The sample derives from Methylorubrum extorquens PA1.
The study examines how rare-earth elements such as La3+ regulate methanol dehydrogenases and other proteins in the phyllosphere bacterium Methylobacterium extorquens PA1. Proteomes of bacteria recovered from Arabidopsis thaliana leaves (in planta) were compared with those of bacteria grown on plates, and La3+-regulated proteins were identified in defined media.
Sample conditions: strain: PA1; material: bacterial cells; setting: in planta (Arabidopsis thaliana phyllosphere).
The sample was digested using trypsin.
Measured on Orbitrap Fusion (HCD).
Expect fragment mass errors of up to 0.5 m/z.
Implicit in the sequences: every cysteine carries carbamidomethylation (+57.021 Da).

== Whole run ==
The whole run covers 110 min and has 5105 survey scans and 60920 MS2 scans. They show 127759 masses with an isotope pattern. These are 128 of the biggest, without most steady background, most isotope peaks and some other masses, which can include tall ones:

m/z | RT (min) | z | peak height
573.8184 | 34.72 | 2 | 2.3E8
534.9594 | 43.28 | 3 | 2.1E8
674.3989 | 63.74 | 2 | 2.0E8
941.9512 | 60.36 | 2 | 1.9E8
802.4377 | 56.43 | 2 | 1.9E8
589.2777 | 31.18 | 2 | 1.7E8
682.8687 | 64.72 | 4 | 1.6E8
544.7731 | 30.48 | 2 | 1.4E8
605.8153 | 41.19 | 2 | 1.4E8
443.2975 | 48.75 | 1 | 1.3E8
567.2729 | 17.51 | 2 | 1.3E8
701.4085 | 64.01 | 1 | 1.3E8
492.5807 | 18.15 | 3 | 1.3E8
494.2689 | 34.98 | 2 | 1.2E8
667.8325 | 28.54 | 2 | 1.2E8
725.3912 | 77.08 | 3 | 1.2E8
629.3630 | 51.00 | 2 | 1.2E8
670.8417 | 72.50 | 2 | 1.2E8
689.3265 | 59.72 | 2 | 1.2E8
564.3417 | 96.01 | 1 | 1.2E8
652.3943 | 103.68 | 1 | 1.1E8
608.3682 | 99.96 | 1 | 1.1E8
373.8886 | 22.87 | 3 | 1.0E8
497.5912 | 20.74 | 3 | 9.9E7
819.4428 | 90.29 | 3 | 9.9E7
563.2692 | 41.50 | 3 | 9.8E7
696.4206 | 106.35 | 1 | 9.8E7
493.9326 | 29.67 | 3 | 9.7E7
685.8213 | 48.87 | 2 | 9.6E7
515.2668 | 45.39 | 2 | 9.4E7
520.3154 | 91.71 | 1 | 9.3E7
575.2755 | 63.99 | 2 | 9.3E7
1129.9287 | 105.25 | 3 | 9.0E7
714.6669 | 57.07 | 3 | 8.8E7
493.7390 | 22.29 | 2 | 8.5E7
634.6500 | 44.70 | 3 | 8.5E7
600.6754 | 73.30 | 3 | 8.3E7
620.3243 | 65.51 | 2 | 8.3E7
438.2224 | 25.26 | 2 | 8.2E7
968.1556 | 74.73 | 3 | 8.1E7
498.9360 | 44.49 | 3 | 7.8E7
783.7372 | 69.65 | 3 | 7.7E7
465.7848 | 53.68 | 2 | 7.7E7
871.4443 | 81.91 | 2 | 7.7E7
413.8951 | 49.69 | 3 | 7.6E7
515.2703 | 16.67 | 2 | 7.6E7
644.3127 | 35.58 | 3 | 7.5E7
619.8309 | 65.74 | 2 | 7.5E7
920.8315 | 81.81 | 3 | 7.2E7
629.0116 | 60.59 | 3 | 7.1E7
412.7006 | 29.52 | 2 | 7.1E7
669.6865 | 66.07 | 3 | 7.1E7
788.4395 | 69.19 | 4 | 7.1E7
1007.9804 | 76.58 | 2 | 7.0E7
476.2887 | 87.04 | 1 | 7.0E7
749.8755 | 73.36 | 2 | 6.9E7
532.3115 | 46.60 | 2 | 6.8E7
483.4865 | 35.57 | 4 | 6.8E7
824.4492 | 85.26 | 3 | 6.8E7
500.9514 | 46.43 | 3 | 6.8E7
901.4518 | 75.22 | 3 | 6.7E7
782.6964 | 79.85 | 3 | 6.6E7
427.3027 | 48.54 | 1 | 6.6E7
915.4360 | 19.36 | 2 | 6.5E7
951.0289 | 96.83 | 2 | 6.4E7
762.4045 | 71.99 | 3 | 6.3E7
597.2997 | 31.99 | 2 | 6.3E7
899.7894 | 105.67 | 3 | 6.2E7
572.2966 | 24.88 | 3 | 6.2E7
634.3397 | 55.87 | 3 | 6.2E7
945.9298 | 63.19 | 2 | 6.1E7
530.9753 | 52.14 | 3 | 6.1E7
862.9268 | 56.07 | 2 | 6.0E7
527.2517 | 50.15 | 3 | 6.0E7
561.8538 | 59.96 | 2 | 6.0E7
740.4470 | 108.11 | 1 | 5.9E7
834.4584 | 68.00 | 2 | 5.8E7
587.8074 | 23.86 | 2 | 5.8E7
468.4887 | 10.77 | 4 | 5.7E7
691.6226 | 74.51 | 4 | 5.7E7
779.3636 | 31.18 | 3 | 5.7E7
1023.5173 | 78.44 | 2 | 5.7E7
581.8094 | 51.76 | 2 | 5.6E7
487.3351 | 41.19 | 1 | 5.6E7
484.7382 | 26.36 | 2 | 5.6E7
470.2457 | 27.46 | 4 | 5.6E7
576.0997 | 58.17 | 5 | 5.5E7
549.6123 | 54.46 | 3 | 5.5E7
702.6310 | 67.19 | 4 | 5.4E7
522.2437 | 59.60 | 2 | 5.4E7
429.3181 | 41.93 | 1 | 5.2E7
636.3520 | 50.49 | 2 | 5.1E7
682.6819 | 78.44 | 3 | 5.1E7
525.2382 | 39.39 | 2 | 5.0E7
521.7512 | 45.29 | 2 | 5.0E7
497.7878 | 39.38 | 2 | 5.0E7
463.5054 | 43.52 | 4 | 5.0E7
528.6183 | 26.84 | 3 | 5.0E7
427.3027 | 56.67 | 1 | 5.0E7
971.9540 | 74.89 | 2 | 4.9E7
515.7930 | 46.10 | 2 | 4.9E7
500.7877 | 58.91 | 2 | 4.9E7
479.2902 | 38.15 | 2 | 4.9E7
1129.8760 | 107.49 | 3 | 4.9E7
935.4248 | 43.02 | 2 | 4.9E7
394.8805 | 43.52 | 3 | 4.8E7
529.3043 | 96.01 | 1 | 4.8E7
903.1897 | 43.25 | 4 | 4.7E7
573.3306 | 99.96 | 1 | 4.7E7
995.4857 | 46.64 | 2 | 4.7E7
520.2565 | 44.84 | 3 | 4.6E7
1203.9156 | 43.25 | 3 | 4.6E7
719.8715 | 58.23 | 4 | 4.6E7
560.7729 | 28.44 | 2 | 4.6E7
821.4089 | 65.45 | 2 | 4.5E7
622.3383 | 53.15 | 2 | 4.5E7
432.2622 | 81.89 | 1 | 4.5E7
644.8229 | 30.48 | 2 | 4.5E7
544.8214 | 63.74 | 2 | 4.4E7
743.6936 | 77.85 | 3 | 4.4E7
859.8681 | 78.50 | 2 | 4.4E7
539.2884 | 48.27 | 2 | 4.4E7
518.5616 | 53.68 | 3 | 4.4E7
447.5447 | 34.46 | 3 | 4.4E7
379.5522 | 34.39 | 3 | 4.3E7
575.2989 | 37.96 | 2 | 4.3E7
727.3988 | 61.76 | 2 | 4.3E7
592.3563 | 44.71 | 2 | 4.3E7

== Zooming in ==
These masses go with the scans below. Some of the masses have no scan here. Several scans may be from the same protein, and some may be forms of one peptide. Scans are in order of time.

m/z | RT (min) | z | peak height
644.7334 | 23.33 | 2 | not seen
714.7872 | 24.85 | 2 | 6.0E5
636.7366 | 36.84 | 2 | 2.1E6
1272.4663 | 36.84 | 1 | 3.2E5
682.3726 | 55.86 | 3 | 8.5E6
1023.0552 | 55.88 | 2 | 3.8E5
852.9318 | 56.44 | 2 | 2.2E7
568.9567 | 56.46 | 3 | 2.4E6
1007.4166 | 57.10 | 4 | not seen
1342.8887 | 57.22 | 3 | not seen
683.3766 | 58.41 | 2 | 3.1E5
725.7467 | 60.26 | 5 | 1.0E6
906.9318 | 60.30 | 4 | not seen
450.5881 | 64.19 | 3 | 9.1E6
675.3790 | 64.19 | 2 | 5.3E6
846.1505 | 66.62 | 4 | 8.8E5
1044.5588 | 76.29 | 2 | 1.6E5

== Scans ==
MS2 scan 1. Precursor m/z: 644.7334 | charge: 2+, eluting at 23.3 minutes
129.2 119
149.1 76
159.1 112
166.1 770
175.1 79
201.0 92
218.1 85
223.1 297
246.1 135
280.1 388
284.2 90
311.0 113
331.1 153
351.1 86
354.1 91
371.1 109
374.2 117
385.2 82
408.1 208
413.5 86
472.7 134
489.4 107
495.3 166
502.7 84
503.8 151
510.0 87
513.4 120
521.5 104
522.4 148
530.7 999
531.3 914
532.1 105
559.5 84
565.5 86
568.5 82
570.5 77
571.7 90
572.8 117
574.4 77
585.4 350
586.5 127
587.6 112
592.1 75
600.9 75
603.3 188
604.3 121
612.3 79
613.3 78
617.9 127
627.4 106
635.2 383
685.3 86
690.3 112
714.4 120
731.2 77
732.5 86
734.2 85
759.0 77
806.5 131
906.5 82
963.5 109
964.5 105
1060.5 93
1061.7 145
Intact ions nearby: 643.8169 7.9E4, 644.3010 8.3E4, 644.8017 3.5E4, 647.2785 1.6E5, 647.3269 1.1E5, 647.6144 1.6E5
Rank 1: MNSGSGMESGAGGM(ox)
Confidence: 99%
Runners-up: none found
Source protein: Pentapeptide MXKDX repeat protein (BK022_24300, A0A1S1P0P4, Methylorubrum extorquens)
Ion assignments: 149.1 [y1-NH3+], 166.1 [y1+], 218.1 [a2+], 223.1 [y2+], 246.1 [b2+], 280.1 [y3+], 351.1 [y4+], 408.1 [y5+], 495.3 [y6+]

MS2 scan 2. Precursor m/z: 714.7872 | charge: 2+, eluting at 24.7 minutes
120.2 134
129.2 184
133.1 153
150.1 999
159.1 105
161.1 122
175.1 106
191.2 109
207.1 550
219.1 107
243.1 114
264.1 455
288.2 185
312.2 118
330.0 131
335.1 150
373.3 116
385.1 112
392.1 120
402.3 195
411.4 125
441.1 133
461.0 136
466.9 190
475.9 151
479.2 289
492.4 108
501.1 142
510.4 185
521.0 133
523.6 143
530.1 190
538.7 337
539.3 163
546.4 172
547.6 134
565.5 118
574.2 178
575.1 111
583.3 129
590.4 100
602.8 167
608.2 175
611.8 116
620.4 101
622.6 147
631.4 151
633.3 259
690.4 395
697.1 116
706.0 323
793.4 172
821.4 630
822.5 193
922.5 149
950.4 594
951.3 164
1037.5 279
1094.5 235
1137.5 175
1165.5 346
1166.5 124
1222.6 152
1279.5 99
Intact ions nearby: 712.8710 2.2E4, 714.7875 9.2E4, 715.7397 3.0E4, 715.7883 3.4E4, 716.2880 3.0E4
Rank 1: RMNSGSGMESGAGGM
Confidence: 99%
Runners-up: none found
Source protein: Pentapeptide MXKDX repeat protein (BK022_24300, A0A1S1P0P4, Methylorubrum extorquens)
Ion assignments: 129.2 [a1+], 150.1 [y1+], 207.1 [y2+], 264.1 [y3+], 288.2 [b2+], 335.1 [y4+], 385.1 [b3-NH3+], 392.1 [y5+], 402.3 [b3+], 411.4 [b8++], 475.9 [b9++], 479.2 [y6+], 546.4 [b5+], 583.3 [b12++], 608.2 [y7+], 633.3 [b6+], 690.4 [b7+], 706.0 [prec-H2O++], 793.4 [a8+], 821.4 [b8+], 822.5 [b8+ M+1], 950.4 [b9+], 951.3 [b9+ M+1], 1037.5 [b10+], 1094.5 [b11+], 1137.5 [a12+], 1165.5 [b12+], 1166.5 [b12+ M+1], 1222.6 [b13+], 1279.5 [b14+]

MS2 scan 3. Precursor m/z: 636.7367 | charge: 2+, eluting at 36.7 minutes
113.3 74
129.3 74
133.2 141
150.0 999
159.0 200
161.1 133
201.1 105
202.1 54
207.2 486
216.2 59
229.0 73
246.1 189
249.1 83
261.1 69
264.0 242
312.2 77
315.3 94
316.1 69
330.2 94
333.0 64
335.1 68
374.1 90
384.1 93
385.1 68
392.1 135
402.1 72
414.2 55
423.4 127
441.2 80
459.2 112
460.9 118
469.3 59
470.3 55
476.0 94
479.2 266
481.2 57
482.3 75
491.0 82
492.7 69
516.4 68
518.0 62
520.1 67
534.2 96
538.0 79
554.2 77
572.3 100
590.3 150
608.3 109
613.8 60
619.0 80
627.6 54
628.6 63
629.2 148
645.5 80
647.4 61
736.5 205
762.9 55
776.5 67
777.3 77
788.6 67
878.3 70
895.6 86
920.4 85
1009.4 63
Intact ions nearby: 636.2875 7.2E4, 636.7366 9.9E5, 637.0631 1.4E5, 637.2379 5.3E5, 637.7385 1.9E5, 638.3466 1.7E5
Compared with scan 1, this peptide measures about 15.99 Da lighter. Recurring here: scan 1's b2+. Shifted by that mass: scan 1's y1+ to 150.0, y2+ to 207.2, y3+ to 264.0, y4+ to 335.1, y5+ to 392.1.
Rank 1: MNSGSGMESGAGGM
Confidence: 99%
Runners-up: none found
Source protein: Pentapeptide MXKDX repeat protein (BK022_24300, A0A1S1P0P4, Methylorubrum extorquens)
Ion assignments: 150.0 [y1+], 207.2 [y2+], 229.0 [b2-NH3+], 246.1 [b2+], 264.0 [y3+], 333.0 [b3+], 335.1 [y4+], 374.1 [y5-H2O+], 392.1 [y5+], 459.2 [b5-H2O+], 479.2 [y6+], 534.2 [b6+], 590.3 [y7-H2O+], 608.3 [y7+], 777.3 [b8-NH3+]

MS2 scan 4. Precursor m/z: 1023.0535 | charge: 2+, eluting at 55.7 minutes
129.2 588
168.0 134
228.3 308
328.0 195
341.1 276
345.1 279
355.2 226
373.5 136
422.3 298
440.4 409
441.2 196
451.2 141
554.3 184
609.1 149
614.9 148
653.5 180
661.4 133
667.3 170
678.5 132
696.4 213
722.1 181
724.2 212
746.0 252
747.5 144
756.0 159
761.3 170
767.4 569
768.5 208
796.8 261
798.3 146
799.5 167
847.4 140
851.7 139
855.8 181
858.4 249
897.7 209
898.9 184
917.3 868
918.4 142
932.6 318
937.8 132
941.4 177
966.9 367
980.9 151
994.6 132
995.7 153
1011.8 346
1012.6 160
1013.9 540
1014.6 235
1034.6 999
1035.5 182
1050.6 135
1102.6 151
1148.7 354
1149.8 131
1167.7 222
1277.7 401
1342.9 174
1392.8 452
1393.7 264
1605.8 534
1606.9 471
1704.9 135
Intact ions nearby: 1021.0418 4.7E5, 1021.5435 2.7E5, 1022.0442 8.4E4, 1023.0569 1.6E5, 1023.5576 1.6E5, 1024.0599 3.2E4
Rank 1: IVKVNVDENPGIASTYGIR
Confidence: 99%
Runners-up: none found
Source protein: Thioredoxin (trxA, A0A1S1P312, Methylorubrum extorquens)
Ion assignments: 422.3 [b4-H2O+], 440.4 [b4+], 554.3 [b5+], 653.5 [b6+], 696.4 [y6+], 767.4 [y7+], 768.5 [b7+], 897.7 [b8+], 917.3 [y17++], 966.9 [y18++], 994.6 [b9-NH3+], 1013.9 [prec-H2O++], 1034.6 [y10+], 1035.5 [y10+ M+1], 1148.7 [y11+], 1149.8 [y11+ M+1], 1277.7 [y12+], 1392.8 [y13+], 1393.7 [y13+ M+1], 1605.8 [y15+], 1606.9 [y15+ M+1], 1704.9 [y16+]

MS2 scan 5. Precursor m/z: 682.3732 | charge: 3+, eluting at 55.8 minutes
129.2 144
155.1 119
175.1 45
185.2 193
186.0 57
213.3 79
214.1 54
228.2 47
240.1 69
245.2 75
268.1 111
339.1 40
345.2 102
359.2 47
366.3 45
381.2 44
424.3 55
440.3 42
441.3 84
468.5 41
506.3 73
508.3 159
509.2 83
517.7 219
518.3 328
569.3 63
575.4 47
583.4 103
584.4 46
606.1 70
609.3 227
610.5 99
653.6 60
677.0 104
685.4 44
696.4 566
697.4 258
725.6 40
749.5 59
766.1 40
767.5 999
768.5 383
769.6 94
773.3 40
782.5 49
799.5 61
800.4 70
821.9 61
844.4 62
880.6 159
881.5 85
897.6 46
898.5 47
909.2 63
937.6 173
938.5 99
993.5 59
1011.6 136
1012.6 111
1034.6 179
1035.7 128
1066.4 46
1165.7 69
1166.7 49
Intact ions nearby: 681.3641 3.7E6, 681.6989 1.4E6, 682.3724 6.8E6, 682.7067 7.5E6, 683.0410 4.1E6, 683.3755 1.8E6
The same neutral mass as scan 4, at another charge and at about the same time. Shared peaks include that scan's b4+, b8+, y6+, y7+ and y10+.
Rank 1: IVKVNVDENPGIASTYGIR
Confidence: 99%
Runners-up: none found
Source protein: Thioredoxin (trxA, A0A1S1P312, Methylorubrum extorquens)
Ion assignments: 175.1 [y1+], 185.2 [a2+], 213.3 [b2+], 345.2 [y3+], 440.3 [b4+], 506.3 [b9++], 508.3 [y4+], 517.7 [y10++], 583.4 [b11++], 609.3 [y5+], 610.5 [y5+ M+1], 696.4 [y6+], 697.4 [y6+ M+1], 749.5 [y7-H2O+], 767.5 [y7+], 880.6 [y8+], 881.5 [y8+ M+1], 897.6 [b8+], 937.6 [y9+], 938.5 [y9+ M+1], 1011.6 [b9+], 1012.6 [b9+ M+1], 1034.6 [y10+], 1035.7 [y10+ M+1], 1165.7 [b11+], 1166.7 [b11+ M+1]

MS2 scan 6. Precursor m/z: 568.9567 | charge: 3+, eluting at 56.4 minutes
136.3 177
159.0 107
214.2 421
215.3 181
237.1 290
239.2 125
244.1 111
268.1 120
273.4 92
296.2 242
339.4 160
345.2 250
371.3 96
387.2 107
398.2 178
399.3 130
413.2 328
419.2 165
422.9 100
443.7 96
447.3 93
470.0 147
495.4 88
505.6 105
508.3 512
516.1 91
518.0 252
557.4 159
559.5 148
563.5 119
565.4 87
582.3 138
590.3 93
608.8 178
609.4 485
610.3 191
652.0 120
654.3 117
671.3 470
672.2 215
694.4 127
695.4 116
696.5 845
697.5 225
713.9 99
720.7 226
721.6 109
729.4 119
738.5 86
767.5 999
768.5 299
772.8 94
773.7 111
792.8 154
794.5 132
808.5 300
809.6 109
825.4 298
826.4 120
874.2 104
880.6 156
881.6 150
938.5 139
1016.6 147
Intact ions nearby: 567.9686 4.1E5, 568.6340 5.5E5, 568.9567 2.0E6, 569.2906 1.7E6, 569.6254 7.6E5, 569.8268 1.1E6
Against scan 4, this peptide measures about 340.24 Da lighter. Recurring here: scan 4's y6+ and y7+. Moved by the same mass: scan 4's b5+ to 214.2 (b2+ here), b8+ to 557.4 (b5+ here).
Rank 1: VNVDENPGIASTYGIR
Confidence: 99%
Runners-up: none found
Source protein: Thioredoxin (trxA, A0A1S1P312, Methylorubrum extorquens)
Ion assignments: 214.2 [b2+], 296.2 [b3-NH3+], 345.2 [y3+], 413.2 [b8++], 470.0 [b9++], 505.6 [b10++], 508.3 [y4+], 518.0 [y10++], 557.4 [b5+], 609.4 [y5+], 610.3 [y5+ M+1], 671.3 [b6+], 672.2 [b6+ M+1], 696.5 [y6+], 697.5 [y6+ M+1], 767.5 [y7+], 825.4 [b8+], 826.4 [b8+ M+1], 880.6 [y8+], 938.5 [b9+]

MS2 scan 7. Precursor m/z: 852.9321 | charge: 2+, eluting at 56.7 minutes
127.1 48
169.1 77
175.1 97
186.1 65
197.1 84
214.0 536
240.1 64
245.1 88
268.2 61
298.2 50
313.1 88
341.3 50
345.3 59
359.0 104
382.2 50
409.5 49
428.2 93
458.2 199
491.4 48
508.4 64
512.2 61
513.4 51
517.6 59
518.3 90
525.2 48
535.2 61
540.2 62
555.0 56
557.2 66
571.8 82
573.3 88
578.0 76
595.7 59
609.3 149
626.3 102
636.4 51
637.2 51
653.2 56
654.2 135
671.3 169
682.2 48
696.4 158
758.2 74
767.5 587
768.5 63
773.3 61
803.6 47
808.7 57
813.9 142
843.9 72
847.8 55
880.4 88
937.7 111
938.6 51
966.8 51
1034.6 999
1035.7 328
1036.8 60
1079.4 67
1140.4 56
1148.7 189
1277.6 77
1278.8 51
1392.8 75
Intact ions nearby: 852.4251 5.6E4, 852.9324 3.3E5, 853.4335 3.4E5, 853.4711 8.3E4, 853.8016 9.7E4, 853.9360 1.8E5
The same neutral mass as scan 6, at another charge and at about the same time. Recurring here: scan 6's b5+, b6+, y3+, y4+, y5+, y6+, y7+ and y8+.
Rank 1: VNVDENPGIASTYGIR
Confidence: 99%
Runners-up: none found
Source protein: Thioredoxin (trxA, A0A1S1P312, Methylorubrum extorquens)
Ion assignments: 175.1 [y1+], 186.1 [a2+], 197.1 [b2-NH3+], 214.0 [b2+], 313.1 [b3+], 345.3 [y3+], 428.2 [b4+], 491.4 [y4-NH3+], 508.4 [y4+], 540.2 [b5-NH3+], 557.2 [b5+], 609.3 [y5+], 653.2 [b6-H2O+], 654.2 [b6-NH3+], 671.3 [b6+], 696.4 [y6+], 767.5 [y7+], 803.6 [y15++], 843.9 [prec-H2O++], 880.4 [y8+], 937.7 [y9+], 1034.6 [y10+], 1035.7 [y10+ M+1], 1079.4 [b11-NH3+], 1148.7 [y11+], 1277.6 [y12+], 1278.8 [y12+ M+1], 1392.8 [y13+]

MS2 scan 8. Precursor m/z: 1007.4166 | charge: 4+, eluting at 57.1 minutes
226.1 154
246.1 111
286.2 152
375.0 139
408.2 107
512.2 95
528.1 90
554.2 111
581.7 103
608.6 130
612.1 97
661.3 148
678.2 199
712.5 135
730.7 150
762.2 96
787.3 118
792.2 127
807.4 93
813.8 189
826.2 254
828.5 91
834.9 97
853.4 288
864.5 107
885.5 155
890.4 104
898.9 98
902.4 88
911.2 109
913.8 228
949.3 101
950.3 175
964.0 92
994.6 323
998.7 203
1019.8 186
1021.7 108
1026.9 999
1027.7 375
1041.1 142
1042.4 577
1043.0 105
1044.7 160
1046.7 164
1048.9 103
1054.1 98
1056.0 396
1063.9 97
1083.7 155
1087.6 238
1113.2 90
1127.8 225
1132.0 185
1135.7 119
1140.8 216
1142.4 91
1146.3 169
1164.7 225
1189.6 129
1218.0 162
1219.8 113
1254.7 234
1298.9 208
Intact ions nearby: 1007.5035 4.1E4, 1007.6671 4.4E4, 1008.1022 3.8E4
Rank 1: GGMEPGMGGQPGGQMGGQMGGQMQQGAMGDDMGQEQRPMK with an M+2 precursor
Confidence: 45%
Runners-up: GGMEPGMGGQPGGQMGGQMGGQMQQ(deam)GAMGDDMGQEQRPMK with an M+1 precursor, 10%; GGMEPGMGGQPGGQMGGQMGGQMQQGAMGDDMGQ(deam)EQRPMK with an M+1 precursor, 10%; GGMEPGMGGQPGGQMGGQMGGQMQQGAMGDDMGQEQ(deam)RPMK with an M+1 precursor, 5%
The extra dalton could be deamidation or an isotope peak.
Source protein: Pentapeptide MXKDX repeat protein (BK022_24300, A0A1S1P0P4, Methylorubrum extorquens), if the peptide is right
Ion assignments under the best match: 246.1 [b3+], 375.0 [b4+ or y3+], 902.4 [b10+], 994.6 [b22++], 1083.7 [y19++], 1140.8 [y21++]

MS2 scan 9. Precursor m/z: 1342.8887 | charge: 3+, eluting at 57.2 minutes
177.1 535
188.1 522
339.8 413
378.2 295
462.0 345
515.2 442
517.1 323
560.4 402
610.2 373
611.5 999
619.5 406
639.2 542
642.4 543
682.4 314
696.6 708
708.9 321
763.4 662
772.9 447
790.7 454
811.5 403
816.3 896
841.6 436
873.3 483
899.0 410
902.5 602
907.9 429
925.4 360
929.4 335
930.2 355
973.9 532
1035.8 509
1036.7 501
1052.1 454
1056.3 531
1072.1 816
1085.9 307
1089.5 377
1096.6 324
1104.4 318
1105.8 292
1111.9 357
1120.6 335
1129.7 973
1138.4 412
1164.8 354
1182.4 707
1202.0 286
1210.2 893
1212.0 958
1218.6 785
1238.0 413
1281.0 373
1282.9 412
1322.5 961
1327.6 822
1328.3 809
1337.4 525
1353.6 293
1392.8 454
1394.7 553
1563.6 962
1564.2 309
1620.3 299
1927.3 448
Rank 1: GGMEPGMGGQPGGQMGGQMGGQMQQGAMGDDMGQEQRPMK with an M+2 precursor
Confidence: 60%
Runners-up: none found
Source protein: Pentapeptide MXKDX repeat protein (BK022_24300, A0A1S1P0P4, Methylorubrum extorquens), if the peptide is right
Ion assignments: 696.6 [y12++], 902.5 [b10+], 1104.4 [y9+], 1392.8 [y26++], 1394.7 [b30-H2O++]

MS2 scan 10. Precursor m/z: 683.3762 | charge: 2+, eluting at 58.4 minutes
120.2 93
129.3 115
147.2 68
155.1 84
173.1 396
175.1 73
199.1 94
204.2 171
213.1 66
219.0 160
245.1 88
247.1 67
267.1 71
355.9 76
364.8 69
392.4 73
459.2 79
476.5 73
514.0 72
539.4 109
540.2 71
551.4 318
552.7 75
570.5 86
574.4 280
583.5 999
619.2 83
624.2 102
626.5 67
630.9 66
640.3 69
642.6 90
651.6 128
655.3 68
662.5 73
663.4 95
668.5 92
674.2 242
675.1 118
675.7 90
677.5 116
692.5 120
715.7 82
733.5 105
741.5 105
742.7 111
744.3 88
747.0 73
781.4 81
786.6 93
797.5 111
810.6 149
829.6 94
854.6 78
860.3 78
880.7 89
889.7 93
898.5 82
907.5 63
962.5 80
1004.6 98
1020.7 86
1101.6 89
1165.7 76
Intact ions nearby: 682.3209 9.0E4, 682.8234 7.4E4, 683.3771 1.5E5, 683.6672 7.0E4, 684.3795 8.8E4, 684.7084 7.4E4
Rank 1: SIPTLM(ox)IFKDGK
Confidence: 90%
Runners-up: none found
Source protein: Thioredoxin (trxA, A0A1S1P312, Methylorubrum extorquens)
Ion assignments: 120.2 [F immonium], 147.2 [y1+], 173.1 [a2+], 204.2 [y2+], 583.5 [y10++], 630.9 [y11-H2O++], 674.2 [prec-H2O++], 854.6 [y7+], 1165.7 [y10+]

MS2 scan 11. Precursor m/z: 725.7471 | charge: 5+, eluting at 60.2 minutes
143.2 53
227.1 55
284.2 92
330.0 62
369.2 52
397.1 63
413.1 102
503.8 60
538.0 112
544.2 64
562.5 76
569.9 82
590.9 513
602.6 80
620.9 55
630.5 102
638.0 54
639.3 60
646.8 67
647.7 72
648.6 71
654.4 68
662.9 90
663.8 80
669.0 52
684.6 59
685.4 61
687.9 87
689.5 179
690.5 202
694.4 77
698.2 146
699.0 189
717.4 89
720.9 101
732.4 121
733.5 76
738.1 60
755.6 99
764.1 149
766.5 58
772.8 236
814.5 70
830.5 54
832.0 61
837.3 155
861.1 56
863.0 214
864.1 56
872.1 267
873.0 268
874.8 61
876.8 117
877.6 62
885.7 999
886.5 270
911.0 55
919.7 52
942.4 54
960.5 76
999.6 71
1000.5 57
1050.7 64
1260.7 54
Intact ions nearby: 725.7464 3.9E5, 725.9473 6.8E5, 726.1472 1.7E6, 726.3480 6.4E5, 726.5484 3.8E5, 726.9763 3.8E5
Rank 1: HSMGPGAQGKGDGSGAMTDLPEGILGENEVLSNRDK
Confidence: 99%
Runners-up: none found
Source protein: Uncharacterized protein (TK0001_1561, A0A2N9ALI9, Methylorubrum extorquens)
Ion assignments: 284.2 [b6++], 413.1 [b4+], 538.0 [y9++], 562.5 [b12++], 590.9 [b13++], 602.6 [y10++], 662.9 [b15++], 698.2 [b16++], 732.4 [y6+], 764.1 [b17++], 766.5 [b8+], 837.3 [y15++], 863.0 [b19-H2O++], 872.1 [b19++], 885.7 [y16++], 960.5 [y8+], 999.6 [y18++], 1260.7 [y11+]

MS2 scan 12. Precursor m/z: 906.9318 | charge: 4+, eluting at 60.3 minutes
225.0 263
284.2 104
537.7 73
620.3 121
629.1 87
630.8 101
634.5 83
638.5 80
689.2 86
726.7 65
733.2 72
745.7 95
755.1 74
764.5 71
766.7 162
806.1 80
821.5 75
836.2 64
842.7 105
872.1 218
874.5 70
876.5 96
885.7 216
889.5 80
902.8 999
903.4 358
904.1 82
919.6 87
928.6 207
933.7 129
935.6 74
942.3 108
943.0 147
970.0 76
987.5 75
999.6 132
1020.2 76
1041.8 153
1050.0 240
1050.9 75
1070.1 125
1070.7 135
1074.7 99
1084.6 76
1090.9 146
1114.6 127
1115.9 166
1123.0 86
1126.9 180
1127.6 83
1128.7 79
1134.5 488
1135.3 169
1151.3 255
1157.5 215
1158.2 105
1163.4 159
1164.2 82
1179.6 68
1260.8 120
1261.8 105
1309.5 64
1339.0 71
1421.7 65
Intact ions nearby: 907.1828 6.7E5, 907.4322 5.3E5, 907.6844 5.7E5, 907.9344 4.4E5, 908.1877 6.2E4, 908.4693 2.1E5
Same neutral mass as scan 11, in a different charge state and at about the same time. Shared peaks include that scan's b6++, b8+, b19++, y11+, y16++ and y18++.
Rank 1: HSMGPGAQGKGDGSGAMTDLPEGILGENEVLSNRDK
Confidence: 99%
Runners-up: none found
Source protein: Uncharacterized protein (TK0001_1561, A0A2N9ALI9, Methylorubrum extorquens)
Ion assignments: 284.2 [b6++], 620.3 [b7-H2O+], 634.5 [b14++], 638.5 [b7+], 766.7 [b8+], 872.1 [b19++], 885.7 [y16++], 889.5 [b28+++], 902.8 [prec-H2O++++], 919.6 [b20-H2O++], 928.6 [b20++], 942.3 [y17++], 999.6 [y18++], 1050.0 [y19++], 1070.1 [b23++ or b33+++], 1074.7 [y9+], 1090.9 [y33+++], 1115.9 [y20++], 1126.9 [b24++], 1134.5 [y34+++], 1151.3 [y21++], 1179.6 [y22++], 1260.8 [y11+], 1261.8 [y11+ M+1], 1309.5 [y25++]

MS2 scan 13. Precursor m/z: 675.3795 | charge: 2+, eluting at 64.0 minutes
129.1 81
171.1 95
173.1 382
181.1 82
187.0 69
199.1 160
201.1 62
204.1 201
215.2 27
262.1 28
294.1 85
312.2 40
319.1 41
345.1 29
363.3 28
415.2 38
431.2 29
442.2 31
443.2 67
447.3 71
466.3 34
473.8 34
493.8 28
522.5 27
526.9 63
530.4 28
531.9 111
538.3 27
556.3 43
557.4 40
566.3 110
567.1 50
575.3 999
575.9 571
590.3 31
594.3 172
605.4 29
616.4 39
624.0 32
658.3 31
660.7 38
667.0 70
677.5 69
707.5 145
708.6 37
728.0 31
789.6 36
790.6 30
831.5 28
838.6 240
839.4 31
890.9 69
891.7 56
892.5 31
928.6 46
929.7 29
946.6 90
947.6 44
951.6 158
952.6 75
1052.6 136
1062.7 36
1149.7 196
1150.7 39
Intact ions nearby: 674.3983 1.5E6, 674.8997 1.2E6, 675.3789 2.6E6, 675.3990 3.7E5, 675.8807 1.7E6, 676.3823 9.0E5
Relative to scan 10, the neutral mass is about 15.99 Da lighter. The peaks in common include scan 10's y2+. Shifted by that mass, divided by the ion's charge: that scan's y7+ to 838.6, y10+ to 1149.7, y10++ to 575.3.
Rank 1: SIPTLMIFKDGK
Confidence: 99%
Runners-up: none found
Source protein: Thioredoxin (trxA, A0A1S1P312, Methylorubrum extorquens)
Ion assignments: 129.1 [y1-H2O+], 173.1 [a2+], 201.1 [b2+], 204.1 [y2+], 319.1 [y3+], 447.3 [y4+], 526.9 [y9++], 566.3 [y10-H2O++], 575.3 [y10++], 594.3 [y5+], 707.5 [y6+], 708.6 [y6+ M+1], 838.6 [y7+], 839.4 [y7+ M+1], 951.6 [y8+], 952.6 [y8+ M+1], 1052.6 [y9+], 1149.7 [y10+], 1150.7 [y10+ M+1]

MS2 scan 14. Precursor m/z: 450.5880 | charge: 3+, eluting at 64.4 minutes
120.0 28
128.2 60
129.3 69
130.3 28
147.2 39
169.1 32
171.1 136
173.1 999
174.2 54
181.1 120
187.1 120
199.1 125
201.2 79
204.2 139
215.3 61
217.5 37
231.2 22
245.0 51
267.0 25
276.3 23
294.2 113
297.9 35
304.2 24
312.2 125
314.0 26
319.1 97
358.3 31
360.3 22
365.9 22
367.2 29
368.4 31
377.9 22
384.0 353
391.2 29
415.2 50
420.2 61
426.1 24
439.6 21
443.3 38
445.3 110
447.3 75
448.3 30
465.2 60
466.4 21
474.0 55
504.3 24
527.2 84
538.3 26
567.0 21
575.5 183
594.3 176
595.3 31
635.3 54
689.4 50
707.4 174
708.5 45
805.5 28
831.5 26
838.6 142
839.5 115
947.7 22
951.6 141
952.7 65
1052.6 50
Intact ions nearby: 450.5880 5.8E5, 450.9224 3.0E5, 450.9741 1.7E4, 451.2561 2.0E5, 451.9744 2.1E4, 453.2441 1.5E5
The same neutral mass as scan 13, at another charge and at about the same time. Recurring here: that scan's y4+, y5+, y6+, y7+, y8+, y9+, y9++ and y10++.
Rank 1: SIPTLMIFKDGK
Confidence: 99%
Runners-up: none found
Source protein: Thioredoxin (trxA, A0A1S1P312, Methylorubrum extorquens)
Ion assignments: 120.0 [F immonium], 147.2 [y1+], 173.1 [a2+], 187.1 [y2-NH3+], 201.2 [b2+], 204.2 [y2+], 319.1 [y3+], 384.0 [y10+++], 447.3 [y4+], 448.3 [y4+ M+1], 527.2 [y9++], 575.5 [y10++], 594.3 [y5+], 595.3 [y5+ M+1], 689.4 [y6-H2O+], 707.4 [y6+], 708.5 [y6+ M+1], 838.6 [y7+], 951.6 [y8+], 952.7 [y8+ M+1], 1052.6 [y9+]

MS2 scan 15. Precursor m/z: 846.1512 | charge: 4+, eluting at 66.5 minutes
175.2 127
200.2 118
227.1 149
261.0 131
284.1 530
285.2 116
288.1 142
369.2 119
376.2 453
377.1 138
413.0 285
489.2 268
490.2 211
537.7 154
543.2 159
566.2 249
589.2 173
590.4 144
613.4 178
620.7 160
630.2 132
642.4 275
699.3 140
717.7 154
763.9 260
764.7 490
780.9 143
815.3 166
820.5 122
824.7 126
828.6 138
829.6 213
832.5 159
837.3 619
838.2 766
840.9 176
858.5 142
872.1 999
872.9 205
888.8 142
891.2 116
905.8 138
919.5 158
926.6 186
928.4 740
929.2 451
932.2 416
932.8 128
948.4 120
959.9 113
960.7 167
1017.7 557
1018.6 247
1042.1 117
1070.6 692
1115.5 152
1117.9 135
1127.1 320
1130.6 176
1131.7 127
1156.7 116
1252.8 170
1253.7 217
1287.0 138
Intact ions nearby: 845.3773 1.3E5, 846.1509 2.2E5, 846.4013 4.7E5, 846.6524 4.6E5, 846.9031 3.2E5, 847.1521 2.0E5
Against scan 12, the neutral mass is about 243.12 Da lighter. Recurring here: scan 12's b6++ and b19++. Shifted by that mass, divided by the ion's charge: scan 12's y11+ to 1017.7 (y9+ here), y17++ to 820.5 (y15++ here).
Rank 1: HSMGPGAQGKGDGSGAMTDLPEGILGENEVLSNR
Confidence: 90%
Runners-up: none found
Source protein: Uncharacterized protein (TK0001_1561, A0A2N9ALI9, Methylorubrum extorquens)
Ion assignments: 175.2 [y1+], 284.1 [b6++], 376.2 [y3+], 377.1 [y3+ M+1], 413.0 [b4+], 489.2 [y4+], 699.3 [y6-H2O+], 763.9 [b17++ or y14++], 820.5 [y15++], 872.1 [b19++], 919.5 [b20-H2O++ or y17-H2O++], 928.4 [b20++ or y17++], 932.2 [b29+++], 960.7 [y8+], 1017.7 [y9+], 1018.6 [y9+ M+1], 1130.6 [y10+], 1131.7 [y10+ M+1]

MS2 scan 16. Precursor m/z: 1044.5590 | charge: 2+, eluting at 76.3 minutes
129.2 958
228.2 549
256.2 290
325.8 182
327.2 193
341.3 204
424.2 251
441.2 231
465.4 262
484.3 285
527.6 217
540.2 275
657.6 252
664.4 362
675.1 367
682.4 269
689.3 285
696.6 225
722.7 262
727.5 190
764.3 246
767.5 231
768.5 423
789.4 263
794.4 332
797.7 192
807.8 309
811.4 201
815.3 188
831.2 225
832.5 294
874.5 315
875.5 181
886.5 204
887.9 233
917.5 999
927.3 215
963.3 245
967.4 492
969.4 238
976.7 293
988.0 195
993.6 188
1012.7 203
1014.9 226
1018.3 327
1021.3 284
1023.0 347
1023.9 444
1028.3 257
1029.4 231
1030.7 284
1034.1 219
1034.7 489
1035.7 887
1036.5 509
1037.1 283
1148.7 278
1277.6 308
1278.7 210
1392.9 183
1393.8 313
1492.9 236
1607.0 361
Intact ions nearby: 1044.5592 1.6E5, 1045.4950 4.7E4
Rank 1: no confident match

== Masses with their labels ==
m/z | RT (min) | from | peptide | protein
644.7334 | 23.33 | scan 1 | MNSGSGMESGAGGM(ox) | Pentapeptide MXKDX repeat protein (A0A1S1P0P4)
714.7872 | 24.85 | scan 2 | RMNSGSGMESGAGGM | Pentapeptide MXKDX repeat protein (A0A1S1P0P4)
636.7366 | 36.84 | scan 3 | MNSGSGMESGAGGM | Pentapeptide MXKDX repeat protein (A0A1S1P0P4)
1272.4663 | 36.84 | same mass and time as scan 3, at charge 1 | MNSGSGMESGAGGM | Pentapeptide MXKDX repeat protein (A0A1S1P0P4)
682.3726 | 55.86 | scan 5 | IVKVNVDENPGIASTYGIR | trxA
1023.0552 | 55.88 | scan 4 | IVKVNVDENPGIASTYGIR | trxA
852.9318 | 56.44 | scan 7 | VNVDENPGIASTYGIR | trxA
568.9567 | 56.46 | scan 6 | VNVDENPGIASTYGIR | trxA
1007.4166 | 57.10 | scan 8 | GGMEPGMGGQPGGQMGGQMGGQMQQGAMGDDMGQEQRPMK with an M+2 precursor (only a guess) | Pentapeptide MXKDX repeat protein (A0A1S1P0P4), if the peptide is right
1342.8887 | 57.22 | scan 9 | GGMEPGMGGQPGGQMGGQMGGQMQQGAMGDDMGQEQRPMK with an M+2 precursor (uncertain) | Pentapeptide MXKDX repeat protein (A0A1S1P0P4), if the peptide is right
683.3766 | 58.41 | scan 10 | SIPTLM(ox)IFKDGK | trxA
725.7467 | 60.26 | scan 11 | HSMGPGAQGKGDGSGAMTDLPEGILGENEVLSNRDK | Uncharacterized protein (A0A2N9ALI9)
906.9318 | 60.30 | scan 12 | HSMGPGAQGKGDGSGAMTDLPEGILGENEVLSNRDK | Uncharacterized protein (A0A2N9ALI9)
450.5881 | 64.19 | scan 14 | SIPTLMIFKDGK | trxA
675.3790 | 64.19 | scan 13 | SIPTLMIFKDGK | trxA
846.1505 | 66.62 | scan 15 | HSMGPGAQGKGDGSGAMTDLPEGILGENEVLSNR | Uncharacterized protein (A0A2N9ALI9)
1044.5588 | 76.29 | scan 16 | unknown | -

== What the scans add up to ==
- Scans 1, 2 and 3: 2 peptides of Pentapeptide MXKDX repeat protein (BK022_24300, A0A1S1P0P4, Methylorubrum extorquens). These scans cover residues 89-103 of its 103 residues. Scans 8 and 9 may belong here too.
- Scans 4, 5, 6, 7, 10, 13 and 14: 3 peptides of Thioredoxin (trxA, A0A1S1P312, Methylorubrum extorquens). These scans cover residues 54-84 of its 106 residues.
- Scans 11, 12 and 15: 2 peptides of Uncharacterized protein (TK0001_1561, A0A2N9ALI9, Methylorubrum extorquens). These scans cover residues 7-42 of its 149 residues.